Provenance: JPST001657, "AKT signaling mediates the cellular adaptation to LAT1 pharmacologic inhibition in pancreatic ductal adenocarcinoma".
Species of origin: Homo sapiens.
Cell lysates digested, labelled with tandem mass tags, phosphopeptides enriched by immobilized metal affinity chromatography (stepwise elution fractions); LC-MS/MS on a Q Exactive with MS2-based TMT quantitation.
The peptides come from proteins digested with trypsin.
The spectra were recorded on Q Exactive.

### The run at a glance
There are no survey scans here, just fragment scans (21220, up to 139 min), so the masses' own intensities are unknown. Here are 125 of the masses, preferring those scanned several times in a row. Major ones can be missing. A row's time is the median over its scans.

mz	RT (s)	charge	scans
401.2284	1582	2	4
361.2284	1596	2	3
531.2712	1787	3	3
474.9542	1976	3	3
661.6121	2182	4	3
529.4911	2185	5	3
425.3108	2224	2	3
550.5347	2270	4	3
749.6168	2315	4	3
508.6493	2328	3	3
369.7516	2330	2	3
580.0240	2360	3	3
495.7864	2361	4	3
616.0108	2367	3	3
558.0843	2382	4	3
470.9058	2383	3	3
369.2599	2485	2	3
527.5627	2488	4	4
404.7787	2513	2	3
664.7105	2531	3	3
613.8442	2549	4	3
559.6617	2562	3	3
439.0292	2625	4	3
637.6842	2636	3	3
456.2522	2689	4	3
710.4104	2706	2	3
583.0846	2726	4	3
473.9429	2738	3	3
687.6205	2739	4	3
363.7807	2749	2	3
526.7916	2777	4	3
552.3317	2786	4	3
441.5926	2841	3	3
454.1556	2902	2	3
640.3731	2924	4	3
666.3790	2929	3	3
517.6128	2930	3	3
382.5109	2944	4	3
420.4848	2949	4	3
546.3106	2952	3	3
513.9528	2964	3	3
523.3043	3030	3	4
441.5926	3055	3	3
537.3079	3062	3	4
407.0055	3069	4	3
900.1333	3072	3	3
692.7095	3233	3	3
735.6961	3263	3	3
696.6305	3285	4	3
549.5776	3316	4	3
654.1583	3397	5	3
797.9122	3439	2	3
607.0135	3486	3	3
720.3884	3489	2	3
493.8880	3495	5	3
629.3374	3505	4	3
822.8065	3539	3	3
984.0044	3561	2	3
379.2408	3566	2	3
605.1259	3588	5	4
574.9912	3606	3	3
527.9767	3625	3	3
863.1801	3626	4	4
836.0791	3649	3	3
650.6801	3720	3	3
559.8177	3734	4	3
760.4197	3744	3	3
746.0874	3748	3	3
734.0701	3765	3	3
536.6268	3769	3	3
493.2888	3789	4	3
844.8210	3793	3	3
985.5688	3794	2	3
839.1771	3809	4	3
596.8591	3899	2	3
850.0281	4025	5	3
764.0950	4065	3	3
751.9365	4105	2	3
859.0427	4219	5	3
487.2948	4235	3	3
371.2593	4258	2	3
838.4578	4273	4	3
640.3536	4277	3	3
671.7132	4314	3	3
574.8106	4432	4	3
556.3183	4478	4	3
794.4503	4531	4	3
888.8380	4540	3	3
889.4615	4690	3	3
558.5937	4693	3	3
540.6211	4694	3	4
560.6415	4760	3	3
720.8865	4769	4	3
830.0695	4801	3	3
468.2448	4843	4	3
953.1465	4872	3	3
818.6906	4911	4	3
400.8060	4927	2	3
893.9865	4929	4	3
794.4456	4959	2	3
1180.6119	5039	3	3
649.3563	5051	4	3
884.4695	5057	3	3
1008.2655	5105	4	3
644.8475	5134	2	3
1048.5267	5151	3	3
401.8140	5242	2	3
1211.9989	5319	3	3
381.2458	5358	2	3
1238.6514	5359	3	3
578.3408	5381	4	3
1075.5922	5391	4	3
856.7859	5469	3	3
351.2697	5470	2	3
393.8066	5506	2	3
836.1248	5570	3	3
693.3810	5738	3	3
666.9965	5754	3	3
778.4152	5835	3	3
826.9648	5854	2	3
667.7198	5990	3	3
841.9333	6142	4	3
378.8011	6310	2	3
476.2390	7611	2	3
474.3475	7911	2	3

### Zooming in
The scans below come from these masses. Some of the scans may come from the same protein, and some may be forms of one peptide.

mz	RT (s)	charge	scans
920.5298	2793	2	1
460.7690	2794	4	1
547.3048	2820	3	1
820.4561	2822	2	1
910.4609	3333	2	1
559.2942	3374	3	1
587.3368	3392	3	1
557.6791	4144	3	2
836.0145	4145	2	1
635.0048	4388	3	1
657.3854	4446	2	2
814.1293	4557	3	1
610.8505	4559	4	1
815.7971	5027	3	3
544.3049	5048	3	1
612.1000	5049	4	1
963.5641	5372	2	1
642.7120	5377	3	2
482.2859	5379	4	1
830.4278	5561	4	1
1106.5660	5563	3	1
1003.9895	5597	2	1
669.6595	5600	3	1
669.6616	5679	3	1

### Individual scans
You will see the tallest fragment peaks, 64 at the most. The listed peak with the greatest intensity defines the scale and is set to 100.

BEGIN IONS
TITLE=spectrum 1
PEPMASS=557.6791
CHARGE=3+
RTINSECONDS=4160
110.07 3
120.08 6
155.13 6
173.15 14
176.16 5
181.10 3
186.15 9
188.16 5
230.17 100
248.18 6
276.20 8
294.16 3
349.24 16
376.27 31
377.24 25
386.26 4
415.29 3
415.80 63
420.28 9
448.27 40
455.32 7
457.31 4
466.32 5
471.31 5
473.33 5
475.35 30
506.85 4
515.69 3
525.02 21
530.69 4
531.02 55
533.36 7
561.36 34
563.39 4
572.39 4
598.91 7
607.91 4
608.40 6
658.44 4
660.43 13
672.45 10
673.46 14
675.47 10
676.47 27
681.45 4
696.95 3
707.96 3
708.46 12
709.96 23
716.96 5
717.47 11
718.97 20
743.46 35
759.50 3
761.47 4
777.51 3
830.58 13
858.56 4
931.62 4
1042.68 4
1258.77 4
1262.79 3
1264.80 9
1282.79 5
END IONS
Match: (tmt)-FALVT(ph)PK(tmt)K(tmt) (almost certain, 99%)
Protein: E3 SUMO-protein ligase RanBP2 (RANBP2, P49792)
Fragment ions:
230.17  cleaved tag
415.80  y3^2
448.27  b2
743.46  b5-H3PO4
561.36  b3
376.27  y1
377.24  b1
525.02  parent-H3PO4^3
349.24  a1
660.43  b4
830.58  y3
420.28  a2
455.32  int PK(tmt)
533.36  a3
598.91  y7-H3PO4^2
120.08  imm(F)
563.39  y6-H3PO4^2
457.31  y4-H3PO4^2
506.85  y5-H3PO4^2

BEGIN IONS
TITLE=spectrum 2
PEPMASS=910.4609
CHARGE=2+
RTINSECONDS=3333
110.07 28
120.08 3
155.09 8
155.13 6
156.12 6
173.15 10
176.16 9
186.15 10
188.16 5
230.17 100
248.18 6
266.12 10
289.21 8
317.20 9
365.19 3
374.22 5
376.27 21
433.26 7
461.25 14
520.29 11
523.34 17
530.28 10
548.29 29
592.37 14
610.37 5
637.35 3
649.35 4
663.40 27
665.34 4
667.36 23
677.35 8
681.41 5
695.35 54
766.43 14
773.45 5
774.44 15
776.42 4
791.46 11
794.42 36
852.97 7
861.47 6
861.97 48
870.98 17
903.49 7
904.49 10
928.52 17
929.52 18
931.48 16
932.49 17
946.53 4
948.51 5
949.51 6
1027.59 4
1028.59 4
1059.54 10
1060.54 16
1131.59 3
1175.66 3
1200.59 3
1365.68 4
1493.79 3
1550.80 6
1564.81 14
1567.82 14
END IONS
Match: (tmt)-SGSSFVHQAS(ph)FK(tmt) (almost certain, 99%)
Protein: E3 SUMO-protein ligase RanBP2 (RANBP2, P49792)
Fragment ions:
230.17  cleaved tag
695.35  b5
794.42  b6
548.29  b4
110.07  imm(H)
663.40  y4-H3PO4
667.36  a5
376.27  y1
929.52  y6-H3PO4 13C
932.49  b7 13C
928.52  y6-H3PO4
523.34  y2
931.48  b7
461.25  b3
592.37  y3-H3PO4
766.43  a6
791.46  y5-H3PO4
520.29  a4
1059.54  b8
530.28  b8^2
266.12  int HQ
317.20  b1
289.21  a1
677.35  b5-H2O
433.26  a3
903.49  a7
861.47  parent-H3PO4^2
374.22  b2
1028.59  y7-H3PO4 13C
1027.59  y7-H3PO4
776.42  b6-H2O
120.08  imm(F)
365.19  int VHQ

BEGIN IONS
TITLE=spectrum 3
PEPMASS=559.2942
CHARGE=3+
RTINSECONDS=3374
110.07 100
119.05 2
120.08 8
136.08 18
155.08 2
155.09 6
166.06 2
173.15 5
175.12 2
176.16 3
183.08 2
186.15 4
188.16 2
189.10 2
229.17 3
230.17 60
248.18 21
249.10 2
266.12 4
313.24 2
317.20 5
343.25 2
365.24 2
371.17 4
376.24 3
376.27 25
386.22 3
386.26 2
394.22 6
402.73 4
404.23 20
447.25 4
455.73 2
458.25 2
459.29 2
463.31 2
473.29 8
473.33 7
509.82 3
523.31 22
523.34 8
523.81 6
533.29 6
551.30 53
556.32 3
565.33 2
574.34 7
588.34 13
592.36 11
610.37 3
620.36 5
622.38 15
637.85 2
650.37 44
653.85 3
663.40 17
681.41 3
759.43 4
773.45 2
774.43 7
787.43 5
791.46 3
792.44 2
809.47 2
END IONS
Compared with scan 2, the neutral mass is about 144.05 Da lighter. Shared peaks include that scan's b1, y1 and y2. Moved by the same mass, divided by the ion's charge: that scan's b4 to 404.23 (b2 here), b5 to 551.30 (b3 here), b6 to 650.37 (b4 here), b7 to 787.43 (b5 here), b8^2 to 458.25 (b6^2 here).
Match: (tmt)-SSFVHQAS(ph)FK(tmt) (almost certain, 99%)
Protein: E3 SUMO-protein ligase RanBP2 (RANBP2, P49792)
Fragment ions:
110.07  imm(H)
230.17  cleaved tag
551.30  b3
650.37  b4
376.27  y1
523.31  a3
404.23  b2
663.40  y4-H3PO4
622.38  a4
592.36  y3-H3PO4
523.34  y2
120.08  imm(F)
394.22  b5^2
533.29  b3-H2O
317.20  b1
787.43  b5
266.12  int HQ
759.43  a5
386.22  b2-H2O
791.46  y5-H3PO4
376.24  a2
458.25  b6^2

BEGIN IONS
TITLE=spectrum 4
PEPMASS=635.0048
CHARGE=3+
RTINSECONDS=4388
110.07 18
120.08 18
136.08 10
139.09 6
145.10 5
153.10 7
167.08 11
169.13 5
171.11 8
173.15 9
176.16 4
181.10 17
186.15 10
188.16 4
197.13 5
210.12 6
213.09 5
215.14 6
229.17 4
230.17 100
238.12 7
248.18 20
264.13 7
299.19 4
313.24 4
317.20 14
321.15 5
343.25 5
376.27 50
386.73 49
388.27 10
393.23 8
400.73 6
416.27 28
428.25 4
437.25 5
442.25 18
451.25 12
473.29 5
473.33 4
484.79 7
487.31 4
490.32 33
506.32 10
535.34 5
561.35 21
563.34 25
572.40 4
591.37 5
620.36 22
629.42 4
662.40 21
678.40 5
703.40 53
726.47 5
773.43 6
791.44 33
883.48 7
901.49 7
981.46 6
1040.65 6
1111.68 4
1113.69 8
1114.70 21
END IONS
Match: (tmt)-SVFGT(ph)PTLETANK(tmt) (almost certain, 99%)
Protein: E3 SUMO-protein ligase RanBP2 (RANBP2, P49792)
Fragment ions:
230.17  cleaved tag
703.40  b5-H3PO4
376.27  y1
791.44  y5
490.32  y2
416.27  b2
563.34  b3
620.36  b4
662.40  y4
561.35  y3
120.08  imm(F)
317.20  b1
388.27  a2
901.49  b7-H3PO4
981.46  b7-H2O
773.43  y5-H2O
215.14  int TL
473.29  y2-NH3
197.13  int TL-H2O
535.34  a3

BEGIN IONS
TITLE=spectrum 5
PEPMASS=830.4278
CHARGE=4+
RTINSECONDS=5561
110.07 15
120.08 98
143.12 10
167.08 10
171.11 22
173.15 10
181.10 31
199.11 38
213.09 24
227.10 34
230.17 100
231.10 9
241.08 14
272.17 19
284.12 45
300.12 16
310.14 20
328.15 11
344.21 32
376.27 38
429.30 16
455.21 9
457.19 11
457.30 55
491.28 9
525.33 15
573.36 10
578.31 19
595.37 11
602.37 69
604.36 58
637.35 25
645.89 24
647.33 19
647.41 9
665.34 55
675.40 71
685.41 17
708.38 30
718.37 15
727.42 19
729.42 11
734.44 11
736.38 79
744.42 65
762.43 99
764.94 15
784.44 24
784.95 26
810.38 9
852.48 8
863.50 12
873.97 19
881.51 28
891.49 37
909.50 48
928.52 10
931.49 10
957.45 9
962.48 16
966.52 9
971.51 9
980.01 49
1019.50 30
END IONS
Match: (tmt)-NLFASFPTEESSINYTFK(tmt)T(ph)PEK(tmt) as its M+1 isotope (highly likely, 95%)
Protein: E3 SUMO-protein ligase RanBP2 (RANBP2, P49792)
Fragment ions:
230.17  cleaved tag
762.43  b5
120.08  imm(F)
675.40  b4
602.37  y3
744.42  b5-H2O
604.36  b3
457.30  b2
909.50  b6
376.27  y1
199.11  int PT
891.49  b6-H2O
227.10  int PE
344.21  b1
181.10  int PT-H2O
881.51  a6
784.95  y9-H3PO4^2 13C
213.09  int TE-H2O
645.89  y7-H3PO4^2
784.44  y9-H3PO4^2
171.11  int PT-CO
310.14  int PTE-H2O
727.42  y8-H3PO4^2
685.41  y4-H3PO4
429.30  a2
457.19  int PTEE
595.37  y6-H3PO4^2
734.44  a5
328.15  int PTE
231.10  int TE
647.41  a4

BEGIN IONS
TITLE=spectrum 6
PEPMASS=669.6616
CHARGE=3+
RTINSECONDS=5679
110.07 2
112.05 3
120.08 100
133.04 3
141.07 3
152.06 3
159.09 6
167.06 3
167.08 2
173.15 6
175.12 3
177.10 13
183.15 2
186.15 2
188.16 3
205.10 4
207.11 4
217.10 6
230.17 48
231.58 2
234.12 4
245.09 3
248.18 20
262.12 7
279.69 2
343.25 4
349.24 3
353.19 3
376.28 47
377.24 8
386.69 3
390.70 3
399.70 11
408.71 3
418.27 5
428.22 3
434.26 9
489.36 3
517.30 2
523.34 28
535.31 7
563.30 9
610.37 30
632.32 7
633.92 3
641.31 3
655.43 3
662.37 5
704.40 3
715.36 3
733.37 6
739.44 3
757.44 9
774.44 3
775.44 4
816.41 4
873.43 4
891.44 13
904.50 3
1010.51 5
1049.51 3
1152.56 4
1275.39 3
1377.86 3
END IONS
Match: (tmt)-FGES(ph)TTGFNFSFK(tmt) (more likely than not, 65%); (tmt)-FGEST(ph)TGFNFSFK(tmt) (less likely, 20%); (tmt)-FGESTT(ph)GFNFSFK(tmt) (less likely, 15%)
The doubt is over which residue is modified.
Protein: E3 SUMO-protein ligase RanBP2 (RANBP2, P49792)
Fragment ions for the first candidate:
120.08  imm(F)
230.17  cleaved tag
376.28  y1
610.37  y3
523.34  y2
177.10  int GF-CO
891.44  b7-H3PO4
563.30  b3
434.26  b2
757.44  y4
377.24  b1
632.32  b4-H3PO4
535.31  a3
262.12  int FN
733.37  b5-H3PO4
234.12  int FN-CO
1152.56  b9-H3PO4
205.10  int GF
349.24  a1
739.44  y4-H2O

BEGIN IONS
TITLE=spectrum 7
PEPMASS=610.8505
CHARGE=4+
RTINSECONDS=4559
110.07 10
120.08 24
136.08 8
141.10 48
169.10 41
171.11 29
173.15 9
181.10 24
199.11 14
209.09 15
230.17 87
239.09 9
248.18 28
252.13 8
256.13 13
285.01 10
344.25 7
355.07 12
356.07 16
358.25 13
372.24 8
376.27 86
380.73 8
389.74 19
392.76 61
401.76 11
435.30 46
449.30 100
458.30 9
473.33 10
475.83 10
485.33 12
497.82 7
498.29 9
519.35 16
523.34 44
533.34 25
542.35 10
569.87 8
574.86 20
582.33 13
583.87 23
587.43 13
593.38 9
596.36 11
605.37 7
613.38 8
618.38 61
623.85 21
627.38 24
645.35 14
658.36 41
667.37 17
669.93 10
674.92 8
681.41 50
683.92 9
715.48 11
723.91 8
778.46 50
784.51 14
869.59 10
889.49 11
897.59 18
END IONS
Match: (tmt)-K(tmt)QS(ph)LPATSIPTPASFK(tmt) (almost certain, 99%)
Protein: E3 SUMO-protein ligase RanBP2 (RANBP2, P49792)
Fragment ions:
449.30  b4-H3PO4^2
230.17  cleaved tag
376.27  y1
392.76  b3-H3PO4^2
778.46  y5
681.41  y4
141.10  int PA-CO
523.34  y2
169.10  int PA
171.11  int PT-CO
533.34  b6-H3PO4^2
627.38  b8-H3PO4^2
181.10  int PT-H2O
120.08  imm(F)
583.87  b7-H3PO4^2
623.85  b7-H2O^2
389.74  y5^2
897.59  b4-H3PO4
667.37  b8-H2O^2
199.11  int PT
784.51  b3-H3PO4
587.43  b1
582.33  b6^2
358.25  b2^2
256.13  int PAS
715.48  b2
683.92  b9-H3PO4^2
498.29  b4^2
380.73  y5-H2O^2
723.91  b9-H2O^2
497.82  b5-H3PO4^2

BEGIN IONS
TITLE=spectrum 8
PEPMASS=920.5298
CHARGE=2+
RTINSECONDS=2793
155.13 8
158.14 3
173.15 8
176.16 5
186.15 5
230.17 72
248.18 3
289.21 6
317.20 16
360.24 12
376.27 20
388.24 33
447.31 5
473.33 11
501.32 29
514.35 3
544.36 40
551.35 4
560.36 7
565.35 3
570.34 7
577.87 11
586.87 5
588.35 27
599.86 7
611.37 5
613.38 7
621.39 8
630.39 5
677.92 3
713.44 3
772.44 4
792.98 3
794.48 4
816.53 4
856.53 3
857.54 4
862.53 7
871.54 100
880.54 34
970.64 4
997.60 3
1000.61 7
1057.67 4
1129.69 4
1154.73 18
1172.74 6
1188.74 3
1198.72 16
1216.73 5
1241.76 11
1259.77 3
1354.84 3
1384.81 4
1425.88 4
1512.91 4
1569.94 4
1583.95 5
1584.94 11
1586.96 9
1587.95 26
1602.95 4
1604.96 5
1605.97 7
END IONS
Match: (tmt)-SALSPSK(tmt)S(ph)PAK(tmt) (almost certain, 99%)
Protein: E3 SUMO-protein ligase RanBP2 (RANBP2, P49792) (or a close relative)
Fragment ions:
871.54  parent-H3PO4^2
230.17  cleaved tag
544.36  y3
388.24  b2
501.32  b3
588.35  b4
376.27  y1
1154.73  y7-H3PO4
317.20  b1
1198.72  b8-H3PO4
360.24  a2
1241.76  y8-H3PO4
577.87  y7-H3PO4^2
473.33  a3
621.39  y8-H3PO4^2
613.38  y4-H3PO4
599.86  b8-H3PO4^2
570.34  b4-H2O
560.36  a4
289.21  a1
447.31  y2
1057.67  y6-H3PO4
1425.88  y10-H3PO4
772.44  b6
1129.69  b7
970.64  y5-H3PO4
713.44  y10-H3PO4^2
677.92  y9-H3PO4^2
1354.84  y9-H3PO4
565.35  b7^2

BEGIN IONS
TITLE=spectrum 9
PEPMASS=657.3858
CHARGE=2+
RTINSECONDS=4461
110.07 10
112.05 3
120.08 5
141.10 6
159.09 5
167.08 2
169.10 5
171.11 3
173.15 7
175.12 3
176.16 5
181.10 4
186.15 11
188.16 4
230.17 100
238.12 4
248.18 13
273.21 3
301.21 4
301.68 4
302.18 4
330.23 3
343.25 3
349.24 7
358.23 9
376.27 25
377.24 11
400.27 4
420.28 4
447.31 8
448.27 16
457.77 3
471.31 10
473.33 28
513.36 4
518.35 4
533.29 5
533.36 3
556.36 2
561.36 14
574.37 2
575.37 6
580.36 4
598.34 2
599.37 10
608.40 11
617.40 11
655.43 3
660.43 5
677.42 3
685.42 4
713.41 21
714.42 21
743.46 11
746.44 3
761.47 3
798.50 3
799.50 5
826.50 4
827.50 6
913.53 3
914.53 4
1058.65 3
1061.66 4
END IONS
Against scan 1, this peptide measures about 357.26 Da lighter. Recurring here: that scan's b1, b2, b3, b4 and y1. Moved by the same mass: scan 1's y3 to 473.33 (y2 here).
Match: (tmt)-FALVT(ph)PK(tmt) (almost certain, 99%)
Protein: E3 SUMO-protein ligase RanBP2 (RANBP2, P49792)
Fragment ions:
230.17  cleaved tag
473.33  y2
376.27  y1
448.27  b2
561.36  b3
377.24  b1
608.40  parent-H3PO4^2
743.46  b5-H3PO4
349.24  a1
120.08  imm(F)
660.43  b4
420.28  a2
533.36  a3
655.43  y4-H3PO4
556.36  y3-H3PO4

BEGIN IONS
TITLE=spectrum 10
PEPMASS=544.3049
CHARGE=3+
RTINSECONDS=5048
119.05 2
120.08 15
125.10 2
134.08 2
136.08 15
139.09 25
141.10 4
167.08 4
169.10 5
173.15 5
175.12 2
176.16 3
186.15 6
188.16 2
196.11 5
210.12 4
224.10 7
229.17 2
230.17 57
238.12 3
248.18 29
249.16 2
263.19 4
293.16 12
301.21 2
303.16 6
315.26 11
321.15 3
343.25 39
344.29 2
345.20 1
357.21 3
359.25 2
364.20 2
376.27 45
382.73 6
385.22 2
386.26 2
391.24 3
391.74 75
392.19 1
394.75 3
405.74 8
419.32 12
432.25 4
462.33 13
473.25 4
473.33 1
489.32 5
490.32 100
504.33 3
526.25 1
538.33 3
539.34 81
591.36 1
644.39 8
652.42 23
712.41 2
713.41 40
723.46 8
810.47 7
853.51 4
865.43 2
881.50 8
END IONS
Match: (tmt)-LFPGS(ph)PAIYK(tmt) (almost certain, 99%)
Protein: E3 SUMO-protein ligase RanBP2 (RANBP2, P49792) (or a close relative)
Fragment ions:
490.32  b2
539.34  y2
230.17  cleaved tag
376.27  y1
713.41  b5-H3PO4
343.25  b1
652.42  y3
120.08  imm(F)
136.08  imm(Y)
462.33  a2
315.26  a1
723.46  y4
644.39  b4
881.50  b7-H3PO4
810.47  b6-H3PO4
169.10  int PA
141.10  int PA-CO
359.25  y1-NH3

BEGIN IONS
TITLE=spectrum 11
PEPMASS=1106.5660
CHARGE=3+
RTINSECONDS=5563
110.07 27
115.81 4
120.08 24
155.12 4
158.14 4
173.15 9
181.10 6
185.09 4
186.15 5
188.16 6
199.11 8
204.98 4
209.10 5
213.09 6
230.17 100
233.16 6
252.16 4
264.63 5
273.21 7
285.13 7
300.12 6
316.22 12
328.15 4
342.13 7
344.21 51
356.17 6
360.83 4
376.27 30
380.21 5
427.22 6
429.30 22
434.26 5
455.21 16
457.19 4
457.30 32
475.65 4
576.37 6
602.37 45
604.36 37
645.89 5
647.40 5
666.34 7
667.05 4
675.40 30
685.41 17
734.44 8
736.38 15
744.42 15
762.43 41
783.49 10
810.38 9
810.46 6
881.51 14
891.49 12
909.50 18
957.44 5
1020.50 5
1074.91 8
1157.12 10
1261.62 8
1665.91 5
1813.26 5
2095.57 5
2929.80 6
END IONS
Match: (tmt)-NLFASFPTEESSINYTFK(tmt)T(ph)PEK(tmt) (highly likely, 85%)
Protein: E3 SUMO-protein ligase RanBP2 (RANBP2, P49792)
Fragment ions:
230.17  cleaved tag
344.21  b1
602.37  y3
762.43  b5
604.36  b3
457.30  b2
376.27  y1
675.40  b4
120.08  imm(F)
429.30  a2
909.50  b6
685.41  y4-H3PO4
744.42  b5-H2O
881.51  a6
316.22  a1
891.49  b6-H2O
734.44  a5
199.11  int PT
576.37  a3
181.10  int PT-H2O
647.40  a4
645.89  y7-H3PO4^2
328.15  int PTE
457.19  int PTEE

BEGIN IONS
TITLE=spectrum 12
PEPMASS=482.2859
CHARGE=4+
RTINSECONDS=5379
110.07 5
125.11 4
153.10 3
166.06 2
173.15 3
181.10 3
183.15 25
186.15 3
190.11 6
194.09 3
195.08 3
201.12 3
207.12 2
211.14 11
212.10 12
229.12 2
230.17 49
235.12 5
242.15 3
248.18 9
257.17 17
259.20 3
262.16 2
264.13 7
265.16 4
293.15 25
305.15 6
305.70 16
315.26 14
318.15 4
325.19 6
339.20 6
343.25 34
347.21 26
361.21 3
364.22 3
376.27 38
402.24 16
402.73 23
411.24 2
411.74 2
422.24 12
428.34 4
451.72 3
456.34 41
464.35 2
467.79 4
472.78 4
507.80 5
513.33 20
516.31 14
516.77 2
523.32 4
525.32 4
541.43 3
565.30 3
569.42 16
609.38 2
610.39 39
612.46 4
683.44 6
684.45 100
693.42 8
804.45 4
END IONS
Match: (tmt)-LLLDIPLQT(ph)PHK(tmt) (almost certain, 99%)
Protein: E3 SUMO-protein ligase RanBP2 (RANBP2, P49792) (or a close relative)
Fragment ions:
684.45  b4
230.17  cleaved tag
456.34  b2
610.39  y3
376.27  y1
343.25  b1
347.21  y4-H3PO4^2
183.15  int IP-CO
513.33  y2
257.17  y2^2
305.70  y3^2
569.42  b3
516.31  y7-H3PO4^2
315.26  a1
211.14  int IP
693.42  y4-H3PO4
339.20  int PLQ
235.12  int PH
110.07  imm(H)
428.34  a2
467.79  y6-H3PO4^2
201.12  int LD-CO
565.30  y7^2
451.72  y5-NH3^2
541.43  a3
242.15  int LQ
207.12  int PH-CO
229.12  int LD
516.77  y6^2
411.24  y5-H3PO4^2

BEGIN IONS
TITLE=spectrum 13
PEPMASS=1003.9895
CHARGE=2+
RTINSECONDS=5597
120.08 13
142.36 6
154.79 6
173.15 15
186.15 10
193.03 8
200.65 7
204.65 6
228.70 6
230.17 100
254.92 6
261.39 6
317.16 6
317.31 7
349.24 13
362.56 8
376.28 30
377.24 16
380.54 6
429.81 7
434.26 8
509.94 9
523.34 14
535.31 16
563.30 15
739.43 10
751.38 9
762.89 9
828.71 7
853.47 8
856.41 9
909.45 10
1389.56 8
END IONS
Match: (tmt)-FGESTTGFNFS(ph)FK(tmt) (almost certain, 99%)
Protein: E3 SUMO-protein ligase RanBP2 (RANBP2, P49792)
Fragment ions:
230.17  cleaved tag
376.28  y1
535.31  a3
377.24  b1
563.30  b3
523.34  y2
120.08  imm(F)
349.24  a1
739.43  y4-H3PO4
909.45  b7
751.38  b5
434.26  b2
853.47  y5-H3PO4

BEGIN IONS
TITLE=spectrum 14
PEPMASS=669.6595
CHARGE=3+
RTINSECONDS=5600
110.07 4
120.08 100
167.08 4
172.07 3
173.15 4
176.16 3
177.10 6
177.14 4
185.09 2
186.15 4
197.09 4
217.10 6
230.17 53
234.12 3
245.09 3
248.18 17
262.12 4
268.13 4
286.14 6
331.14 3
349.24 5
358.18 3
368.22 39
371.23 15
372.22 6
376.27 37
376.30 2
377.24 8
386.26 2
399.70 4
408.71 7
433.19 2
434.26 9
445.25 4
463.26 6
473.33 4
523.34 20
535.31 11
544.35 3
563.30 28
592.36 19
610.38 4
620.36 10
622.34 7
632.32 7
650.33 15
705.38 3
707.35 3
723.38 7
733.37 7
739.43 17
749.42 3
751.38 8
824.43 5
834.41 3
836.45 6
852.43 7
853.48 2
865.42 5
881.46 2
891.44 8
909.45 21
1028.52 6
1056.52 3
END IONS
Same neutral mass as scan 13, at another charge and at about the same time. Recurring here: that scan's b1, b2, b3, b5, b7, y1 and y2.
Match: (tmt)-FGESTTGFNFS(ph)FK(tmt) (almost certain, 99%)
Protein: E3 SUMO-protein ligase RanBP2 (RANBP2, P49792)
Fragment ions:
120.08  imm(F)
230.17  cleaved tag
376.27  y1
563.30  b3
909.45  b7
523.34  y2
592.36  y3-H3PO4
739.43  y4-H3PO4
650.33  b4
535.31  a3
434.26  b2
377.24  b1
891.44  b7-H2O
751.38  b5
852.43  b6
733.37  b5-H2O
723.38  a5
632.32  b4-H2O
622.34  a4
1028.52  a8
824.43  a6
349.24  a1
262.12  int FN
834.41  b6-H2O
234.12  int FN-CO
1056.52  b8
881.46  a7
853.48  y5-H3PO4

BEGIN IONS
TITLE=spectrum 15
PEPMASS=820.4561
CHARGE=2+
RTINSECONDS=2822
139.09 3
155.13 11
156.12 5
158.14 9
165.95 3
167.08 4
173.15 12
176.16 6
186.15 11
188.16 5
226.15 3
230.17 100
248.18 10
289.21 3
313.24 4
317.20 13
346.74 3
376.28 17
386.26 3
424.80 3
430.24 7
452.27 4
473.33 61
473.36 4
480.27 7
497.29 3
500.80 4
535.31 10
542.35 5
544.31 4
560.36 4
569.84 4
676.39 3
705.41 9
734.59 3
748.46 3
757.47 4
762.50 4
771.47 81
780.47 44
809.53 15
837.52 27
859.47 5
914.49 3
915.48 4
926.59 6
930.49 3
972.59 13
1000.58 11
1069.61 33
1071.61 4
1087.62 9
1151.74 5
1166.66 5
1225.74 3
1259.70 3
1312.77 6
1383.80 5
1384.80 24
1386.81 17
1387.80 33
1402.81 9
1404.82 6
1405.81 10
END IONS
Match: (tmt)-SYK(tmt)YS(ph)PK(tmt) (almost certain, 99%)
Protein: E3 SUMO-protein ligase RanBP2 (RANBP2, P49792) (or a close relative)
Fragment ions:
230.17  cleaved tag
771.47  parent-H3PO4^2
473.33  y2
1069.61  b5-H3PO4
837.52  b3
376.28  y1
809.53  a3
972.59  a4
317.20  b1
1000.58  b4
535.31  b5-H3PO4^2
705.41  y4-H3PO4
480.27  b2
542.35  y3-H3PO4
1166.66  b6-H3PO4
452.27  a2
500.80  b4^2
289.21  a1
1225.74  y6-H3PO4

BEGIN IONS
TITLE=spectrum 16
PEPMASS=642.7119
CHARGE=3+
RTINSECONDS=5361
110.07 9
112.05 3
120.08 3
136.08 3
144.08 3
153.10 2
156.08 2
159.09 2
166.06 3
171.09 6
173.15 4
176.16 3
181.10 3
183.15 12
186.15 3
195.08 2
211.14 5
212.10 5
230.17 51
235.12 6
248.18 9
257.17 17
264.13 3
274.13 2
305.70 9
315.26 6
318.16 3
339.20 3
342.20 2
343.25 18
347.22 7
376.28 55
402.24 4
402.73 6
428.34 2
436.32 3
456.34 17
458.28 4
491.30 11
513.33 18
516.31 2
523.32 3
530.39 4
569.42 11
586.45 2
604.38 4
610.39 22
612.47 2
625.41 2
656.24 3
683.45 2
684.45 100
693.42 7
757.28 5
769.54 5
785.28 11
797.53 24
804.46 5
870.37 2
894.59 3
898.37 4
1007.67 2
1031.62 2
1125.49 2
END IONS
Same neutral mass as scan 12, at another charge and at about the same time. Recurring here: that scan's b2, b3, b4, y1, y2, y2^2, y3 and y3^2.
Match: (tmt)-LLLDIPLQT(ph)PHK(tmt) (almost certain, 99%)
Protein: E3 SUMO-protein ligase RanBP2 (RANBP2, P49792) (or a close relative)
Fragment ions:
684.45  b4
376.28  y1
230.17  cleaved tag
797.53  b5
610.39  y3
513.33  y2
343.25  b1
456.34  b2
257.17  y2^2
183.15  int IP-CO
569.42  b3
110.07  imm(H)
305.70  y3^2
347.22  y4-H3PO4^2
693.42  y4-H3PO4
315.26  a1
235.12  int PH
211.14  int IP
769.54  a5
894.59  b6
339.20  int PLQ
342.20  int LLD
1031.62  y7-H3PO4
428.34  a2
1007.67  b7
516.31  y7-H3PO4^2

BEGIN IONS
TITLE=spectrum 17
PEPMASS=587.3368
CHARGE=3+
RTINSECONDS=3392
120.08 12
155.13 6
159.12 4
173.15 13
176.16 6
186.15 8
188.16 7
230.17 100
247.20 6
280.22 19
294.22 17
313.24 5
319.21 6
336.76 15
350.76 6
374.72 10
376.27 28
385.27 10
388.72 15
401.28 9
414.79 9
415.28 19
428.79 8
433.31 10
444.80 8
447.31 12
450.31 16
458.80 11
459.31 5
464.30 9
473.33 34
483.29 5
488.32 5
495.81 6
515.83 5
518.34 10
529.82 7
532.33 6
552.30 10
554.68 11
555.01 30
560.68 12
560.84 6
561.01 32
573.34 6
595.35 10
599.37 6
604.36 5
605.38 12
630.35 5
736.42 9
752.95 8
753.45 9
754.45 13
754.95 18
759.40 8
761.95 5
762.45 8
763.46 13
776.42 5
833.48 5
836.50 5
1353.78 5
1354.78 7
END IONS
Match: (tmt)-K(tmt)IESFGS(ph)PK(tmt) (almost certain, 99%)
Protein: E3 SUMO-protein ligase RanBP2 (RANBP2, P49792)
Fragment ions:
230.17  cleaved tag
473.33  y2
376.27  y1
415.28  b3^2
294.22  b1^2
120.08  imm(F)
458.80  b4^2
554.68  parent-H3PO4^3
595.35  b7-H3PO4^2
350.76  b2^2
599.37  y4-H3PO4
560.84  b6^2
532.33  b5^2
833.48  y6-H3PO4

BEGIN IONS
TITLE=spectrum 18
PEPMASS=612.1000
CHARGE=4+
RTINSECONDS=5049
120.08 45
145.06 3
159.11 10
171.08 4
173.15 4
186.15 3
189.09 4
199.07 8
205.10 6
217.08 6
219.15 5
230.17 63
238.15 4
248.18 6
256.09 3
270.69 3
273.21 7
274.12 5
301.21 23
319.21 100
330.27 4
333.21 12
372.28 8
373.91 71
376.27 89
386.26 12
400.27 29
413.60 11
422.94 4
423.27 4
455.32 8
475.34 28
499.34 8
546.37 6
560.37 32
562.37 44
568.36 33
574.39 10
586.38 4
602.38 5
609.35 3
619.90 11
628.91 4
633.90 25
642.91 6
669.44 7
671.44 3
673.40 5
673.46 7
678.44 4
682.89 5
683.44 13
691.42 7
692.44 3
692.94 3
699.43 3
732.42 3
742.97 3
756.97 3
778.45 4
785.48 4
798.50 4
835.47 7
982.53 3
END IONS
Match: (tmt)-AVVS(ph)PPK(tmt)FVFGSESVK(tmt) (almost certain, 99%)
Protein: E3 SUMO-protein ligase RanBP2 (RANBP2, P49792) (or a close relative)
Fragment ions:
376.27  y1
230.17  cleaved tag
120.08  imm(F)
562.37  y3
568.36  b4-H3PO4
560.37  b7-H3PO4^2
400.27  b2
475.34  y2
633.90  b8-H3PO4^2
301.21  b1
683.44  b9-H3PO4^2
372.28  a2
455.32  int PK(tmt)
499.34  b3
199.07  int SE-H2O
691.42  y4
273.21  a1
835.47  y6
205.10  int FG
217.08  int SE
682.89  b8^2
602.38  int PK(tmt)F
673.40  y4-H2O
189.09  int SE-CO
798.50  int PPK(tmt)FV
785.48  b11-H3PO4^2
778.45  y5
609.35  b7^2
145.06  int GS
756.97  b10-H3PO4^2
732.42  b9^2
982.53  y7
699.43  int PPK(tmt)F

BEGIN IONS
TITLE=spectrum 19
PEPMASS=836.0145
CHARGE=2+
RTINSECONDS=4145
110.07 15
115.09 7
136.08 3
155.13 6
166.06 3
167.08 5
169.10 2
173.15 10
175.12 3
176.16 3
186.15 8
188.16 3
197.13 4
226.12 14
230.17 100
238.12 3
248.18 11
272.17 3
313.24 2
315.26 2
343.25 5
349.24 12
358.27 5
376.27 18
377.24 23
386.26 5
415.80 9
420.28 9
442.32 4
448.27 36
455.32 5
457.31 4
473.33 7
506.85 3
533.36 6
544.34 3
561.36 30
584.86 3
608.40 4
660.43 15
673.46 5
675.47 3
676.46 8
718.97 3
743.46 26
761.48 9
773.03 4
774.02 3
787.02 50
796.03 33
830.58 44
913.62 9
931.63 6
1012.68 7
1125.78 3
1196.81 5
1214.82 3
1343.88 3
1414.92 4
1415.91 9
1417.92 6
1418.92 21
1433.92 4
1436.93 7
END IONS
The same neutral mass as scan 1, at another charge and at about the same time. Shared peaks include scan 1's b1, b2, b3, b4, y1 and y3.
Match: (tmt)-FALVT(ph)PK(tmt)K(tmt) (almost certain, 99%)
Protein: E3 SUMO-protein ligase RanBP2 (RANBP2, P49792)
Fragment ions:
230.17  cleaved tag
787.02  parent-H3PO4^2
830.58  y3
448.27  b2
561.36  b3
743.46  b5-H3PO4
377.24  b1
376.27  y1
660.43  b4
349.24  a1
913.62  y4-H3PO4
420.28  a2
1012.68  y5-H3PO4
533.36  a3
1196.81  y7-H3PO4
455.32  int PK(tmt)
358.27  y1-H2O
457.31  y4-H3PO4^2
1125.78  y6-H3PO4
506.85  y5-H3PO4^2

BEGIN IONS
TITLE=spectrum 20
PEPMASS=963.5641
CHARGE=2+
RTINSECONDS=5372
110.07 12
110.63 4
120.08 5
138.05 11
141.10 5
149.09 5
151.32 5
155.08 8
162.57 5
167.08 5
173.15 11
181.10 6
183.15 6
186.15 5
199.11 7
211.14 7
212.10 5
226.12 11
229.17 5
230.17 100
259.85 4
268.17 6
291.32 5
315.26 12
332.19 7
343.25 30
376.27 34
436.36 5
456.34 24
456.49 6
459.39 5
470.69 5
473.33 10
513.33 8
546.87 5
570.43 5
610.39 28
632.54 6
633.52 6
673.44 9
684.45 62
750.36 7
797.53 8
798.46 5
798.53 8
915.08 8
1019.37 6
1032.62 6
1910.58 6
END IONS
Same neutral mass as scan 16, at another charge and at about the same time. Shared peaks include scan 16's b1, b2, b4, b5, y1, y2 and y3.
Match: (tmt)-LLLDIPLQT(ph)PHK(tmt) (almost certain, 99%)
Protein: E3 SUMO-protein ligase RanBP2 (RANBP2, P49792) (or a close relative)
Fragment ions:
230.17  cleaved tag
684.45  b4
376.27  y1
343.25  b1
610.39  y3
456.34  b2
110.07  imm(H)
315.26  a1
798.53  b5 13C
797.53  b5
513.33  y2

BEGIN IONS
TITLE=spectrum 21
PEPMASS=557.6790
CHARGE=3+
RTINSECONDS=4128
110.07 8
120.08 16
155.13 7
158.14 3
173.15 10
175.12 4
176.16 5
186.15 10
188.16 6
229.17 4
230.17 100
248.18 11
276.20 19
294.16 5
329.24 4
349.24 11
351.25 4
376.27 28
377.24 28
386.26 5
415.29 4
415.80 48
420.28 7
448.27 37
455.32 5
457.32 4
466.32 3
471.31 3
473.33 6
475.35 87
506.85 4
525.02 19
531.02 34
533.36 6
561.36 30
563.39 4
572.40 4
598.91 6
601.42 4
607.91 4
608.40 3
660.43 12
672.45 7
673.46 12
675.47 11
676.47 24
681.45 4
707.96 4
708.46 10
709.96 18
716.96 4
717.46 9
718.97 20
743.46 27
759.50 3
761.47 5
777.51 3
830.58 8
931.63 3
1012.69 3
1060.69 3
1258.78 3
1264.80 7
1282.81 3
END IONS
Same precursor as scan 1. Shared peaks include that scan's b1, b2, b3, b4, y1, y3 and y3^2.
Match: (tmt)-FALVT(ph)PK(tmt)K(tmt) (almost certain, 99%)
Protein: E3 SUMO-protein ligase RanBP2 (RANBP2, P49792)
Fragment ions:
230.17  cleaved tag
415.80  y3^2
448.27  b2
561.36  b3
376.27  y1
377.24  b1
743.46  b5-H3PO4
525.02  parent-H3PO4^3
120.08  imm(F)
660.43  b4
349.24  a1
830.58  y3
420.28  a2
533.36  a3
598.91  y7-H3PO4^2
506.85  y5-H3PO4^2
563.39  y6-H3PO4^2
457.32  y4-H3PO4^2
1012.69  y5-H3PO4

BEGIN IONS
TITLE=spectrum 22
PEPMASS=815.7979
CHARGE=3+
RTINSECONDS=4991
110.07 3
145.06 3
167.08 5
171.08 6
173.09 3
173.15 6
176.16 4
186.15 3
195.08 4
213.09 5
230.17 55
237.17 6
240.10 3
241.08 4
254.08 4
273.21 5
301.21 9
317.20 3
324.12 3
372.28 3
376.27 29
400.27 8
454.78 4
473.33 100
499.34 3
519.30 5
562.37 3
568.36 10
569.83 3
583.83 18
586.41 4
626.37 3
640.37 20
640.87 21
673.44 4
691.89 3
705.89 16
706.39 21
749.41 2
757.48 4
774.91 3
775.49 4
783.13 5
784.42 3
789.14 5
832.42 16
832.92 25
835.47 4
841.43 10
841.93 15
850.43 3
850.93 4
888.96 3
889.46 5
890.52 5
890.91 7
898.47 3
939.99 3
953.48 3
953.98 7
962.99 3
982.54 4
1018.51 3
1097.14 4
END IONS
The same neutral mass as scan 18, in a different charge state. The peaks in common include scan 18's b1, b2, b3, y1, y3, y6 and y7.
Match: (tmt)-AVVS(ph)PPK(tmt)FVFGSESVK(tmt) (almost certain, 99%)
Protein: E3 SUMO-protein ligase RanBP2 (RANBP2, P49792) (or a close relative)
Fragment ions:
230.17  cleaved tag
376.27  y1
568.36  b4-H3PO4
301.21  b1
400.27  b2
783.13  parent-H3PO4^3
890.52  y12^2
273.21  a1
982.54  y7
835.47  y6
372.28  a2
499.34  b3
562.37  y3

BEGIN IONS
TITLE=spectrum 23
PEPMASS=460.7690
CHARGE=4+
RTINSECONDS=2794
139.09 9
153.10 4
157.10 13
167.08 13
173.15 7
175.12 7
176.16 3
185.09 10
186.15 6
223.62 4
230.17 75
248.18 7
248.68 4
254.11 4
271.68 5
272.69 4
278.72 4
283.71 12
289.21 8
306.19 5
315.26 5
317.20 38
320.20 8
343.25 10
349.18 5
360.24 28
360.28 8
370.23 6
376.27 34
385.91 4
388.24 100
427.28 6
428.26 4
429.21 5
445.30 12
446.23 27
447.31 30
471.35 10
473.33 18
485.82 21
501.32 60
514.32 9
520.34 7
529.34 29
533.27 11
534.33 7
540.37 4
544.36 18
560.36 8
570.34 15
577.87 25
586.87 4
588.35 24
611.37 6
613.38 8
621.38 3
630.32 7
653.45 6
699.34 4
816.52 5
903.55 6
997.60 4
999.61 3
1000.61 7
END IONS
Same neutral mass as scan 8, at another charge and at about the same time. Recurring here: scan 8's b1, b2, b3, b4, y1, y2 and y3.
Match: (tmt)-SALSPSK(tmt)S(ph)PAK(tmt) (almost certain, 98%)
Protein: E3 SUMO-protein ligase RanBP2 (RANBP2, P49792) (or a close relative)
Fragment ions:
388.24  b2
230.17  cleaved tag
501.32  b3
317.20  b1
376.27  y1
447.31  y2
529.34  y6-H3PO4^2
360.24  a2
577.87  y7-H3PO4^2
588.35  b4
485.82  y5-H3PO4^2
473.33  a3
544.36  y3
570.34  b4-H2O
167.08  int SP-H2O
157.10  int SP-CO
445.30  int SK(tmt)
185.09  int SP
613.38  y4-H3PO4
560.36  a4
289.21  a1
370.23  b2-H2O
427.28  int SK(tmt)-H2O
272.69  y3^2
621.38  y8-H3PO4^2

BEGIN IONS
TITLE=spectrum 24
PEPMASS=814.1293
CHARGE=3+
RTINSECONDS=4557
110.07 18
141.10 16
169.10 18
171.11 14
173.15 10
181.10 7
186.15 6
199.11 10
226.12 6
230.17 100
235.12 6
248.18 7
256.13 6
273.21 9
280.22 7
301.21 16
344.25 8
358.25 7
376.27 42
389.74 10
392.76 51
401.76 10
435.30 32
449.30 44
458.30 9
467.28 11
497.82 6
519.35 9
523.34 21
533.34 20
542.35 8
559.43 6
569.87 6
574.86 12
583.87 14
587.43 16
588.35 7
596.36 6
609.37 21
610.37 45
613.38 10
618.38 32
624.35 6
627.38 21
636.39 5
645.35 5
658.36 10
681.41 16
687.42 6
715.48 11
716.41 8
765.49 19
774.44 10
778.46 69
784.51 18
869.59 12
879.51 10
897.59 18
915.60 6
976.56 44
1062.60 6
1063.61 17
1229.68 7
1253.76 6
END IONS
Same neutral mass as scan 7, in a different charge state and at about the same time. Shared peaks include scan 7's b1, b2, b2^2, y1, y2, y4, y5 and y5^2.
Match: (tmt)-K(tmt)QS(ph)LPATSIPTPASFK(tmt) (highly likely, 95%)
Protein: E3 SUMO-protein ligase RanBP2 (RANBP2, P49792)
Fragment ions:
230.17  cleaved tag
778.46  y5
392.76  b3-H3PO4^2
610.37  y3
449.30  b4-H3PO4^2
976.56  y7
376.27  y1
627.38  b8-H3PO4^2
523.34  y2
533.34  b6-H3PO4^2
784.51  b3-H3PO4
169.10  int PA
897.59  b4-H3PO4
587.43  b1
681.41  y4
141.10  int PA-CO
583.87  b7-H3PO4^2
171.11  int PT-CO
715.48  b2
389.74  y5^2
879.51  y6
199.11  int PT
358.25  b2^2
181.10  int PT-H2O
497.82  b5-H3PO4^2
256.13  int PAS
559.43  a1
1253.76  b8-H3PO4

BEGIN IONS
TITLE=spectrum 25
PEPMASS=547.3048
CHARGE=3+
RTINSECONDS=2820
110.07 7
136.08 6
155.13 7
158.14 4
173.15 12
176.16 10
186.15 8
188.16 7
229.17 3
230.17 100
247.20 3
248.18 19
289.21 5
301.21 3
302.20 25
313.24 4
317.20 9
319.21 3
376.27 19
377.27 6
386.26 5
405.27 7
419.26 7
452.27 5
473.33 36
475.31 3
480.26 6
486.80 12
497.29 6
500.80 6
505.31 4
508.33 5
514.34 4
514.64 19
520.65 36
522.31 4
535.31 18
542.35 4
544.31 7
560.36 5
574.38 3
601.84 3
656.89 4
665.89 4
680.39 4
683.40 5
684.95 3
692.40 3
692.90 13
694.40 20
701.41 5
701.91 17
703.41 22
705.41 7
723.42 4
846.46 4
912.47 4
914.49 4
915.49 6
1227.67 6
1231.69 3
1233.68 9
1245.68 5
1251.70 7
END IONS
The same neutral mass as scan 15, in a different charge state and at about the same time. Shared peaks include that scan's b1, b2, b4^2, y1 and y2.
Match: (tmt)-SYK(tmt)YS(ph)PK(tmt) (almost certain, 99%)
Protein: E3 SUMO-protein ligase RanBP2 (RANBP2, P49792) (or a close relative)
Fragment ions:
230.17  cleaved tag
473.33  y2
514.64  parent-H3PO4^3
376.27  y1
535.31  b5-H3PO4^2
317.20  b1
419.26  b3^2
705.41  y4-H3PO4
480.26  b2
136.08  imm(Y)
500.80  b4^2
452.27  a2
289.21  a1
542.35  y3-H3PO4

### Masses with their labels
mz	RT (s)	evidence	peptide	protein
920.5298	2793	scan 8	(tmt)-SALSPSK(tmt)S(ph)PAK(tmt)	RANBP2 (or a close relative)
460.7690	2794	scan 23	(tmt)-SALSPSK(tmt)S(ph)PAK(tmt)	RANBP2 (or a close relative)
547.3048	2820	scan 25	(tmt)-SYK(tmt)YS(ph)PK(tmt)	RANBP2 (or a close relative)
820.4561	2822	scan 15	(tmt)-SYK(tmt)YS(ph)PK(tmt)	RANBP2 (or a close relative)
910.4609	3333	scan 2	(tmt)-SGSSFVHQAS(ph)FK(tmt)	RANBP2
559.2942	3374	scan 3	(tmt)-SSFVHQAS(ph)FK(tmt)	RANBP2
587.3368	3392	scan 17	(tmt)-K(tmt)IESFGS(ph)PK(tmt)	RANBP2
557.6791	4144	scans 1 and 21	(tmt)-FALVT(ph)PK(tmt)K(tmt)	RANBP2
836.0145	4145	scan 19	(tmt)-FALVT(ph)PK(tmt)K(tmt)	RANBP2
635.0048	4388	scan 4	(tmt)-SVFGT(ph)PTLETANK(tmt)	RANBP2
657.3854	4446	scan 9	(tmt)-FALVT(ph)PK(tmt)	RANBP2
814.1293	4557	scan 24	(tmt)-K(tmt)QS(ph)LPATSIPTPASFK(tmt)	RANBP2
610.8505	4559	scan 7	(tmt)-K(tmt)QS(ph)LPATSIPTPASFK(tmt)	RANBP2
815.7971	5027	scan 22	(tmt)-AVVS(ph)PPK(tmt)FVFGSESVK(tmt)	RANBP2 (or a close relative)
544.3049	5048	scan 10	(tmt)-LFPGS(ph)PAIYK(tmt)	RANBP2 (or a close relative)
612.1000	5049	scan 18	(tmt)-AVVS(ph)PPK(tmt)FVFGSESVK(tmt)	RANBP2 (or a close relative)
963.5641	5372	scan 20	(tmt)-LLLDIPLQT(ph)PHK(tmt)	RANBP2 (or a close relative)
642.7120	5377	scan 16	(tmt)-LLLDIPLQT(ph)PHK(tmt)	RANBP2 (or a close relative)
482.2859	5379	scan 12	(tmt)-LLLDIPLQT(ph)PHK(tmt)	RANBP2 (or a close relative)
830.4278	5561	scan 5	(tmt)-NLFASFPTEESSINYTFK(tmt)T(ph)PEK(tmt) as its M+1 isotope	RANBP2
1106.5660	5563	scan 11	(tmt)-NLFASFPTEESSINYTFK(tmt)T(ph)PEK(tmt)	RANBP2
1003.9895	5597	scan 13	(tmt)-FGESTTGFNFS(ph)FK(tmt)	RANBP2
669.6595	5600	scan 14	(tmt)-FGESTTGFNFS(ph)FK(tmt)	RANBP2
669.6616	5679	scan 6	(tmt)-FGES(ph)TTGFNFSFK(tmt) (site uncertain)	RANBP2

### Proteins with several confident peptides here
- Scans 1, 2, 3, 4, 5, 6, 7, 8, 9, 10, 11, 12, 13, 14, 15, 16, 17, 18, 19, 20, 21, 22, 23, 24 and 25: 14 peptides of E3 SUMO-protein ligase RanBP2 (RANBP2, P49792). These scans cover residues 124-133, 792-798, 1140-1152, 1408-1415, 1447-1458, 1507-1522, 2145-2156, 2260-2283, 2507-2522, 2595-2616 and 3201-3209 of its 3224 residues. 5 of the peptides could also come from a close relative.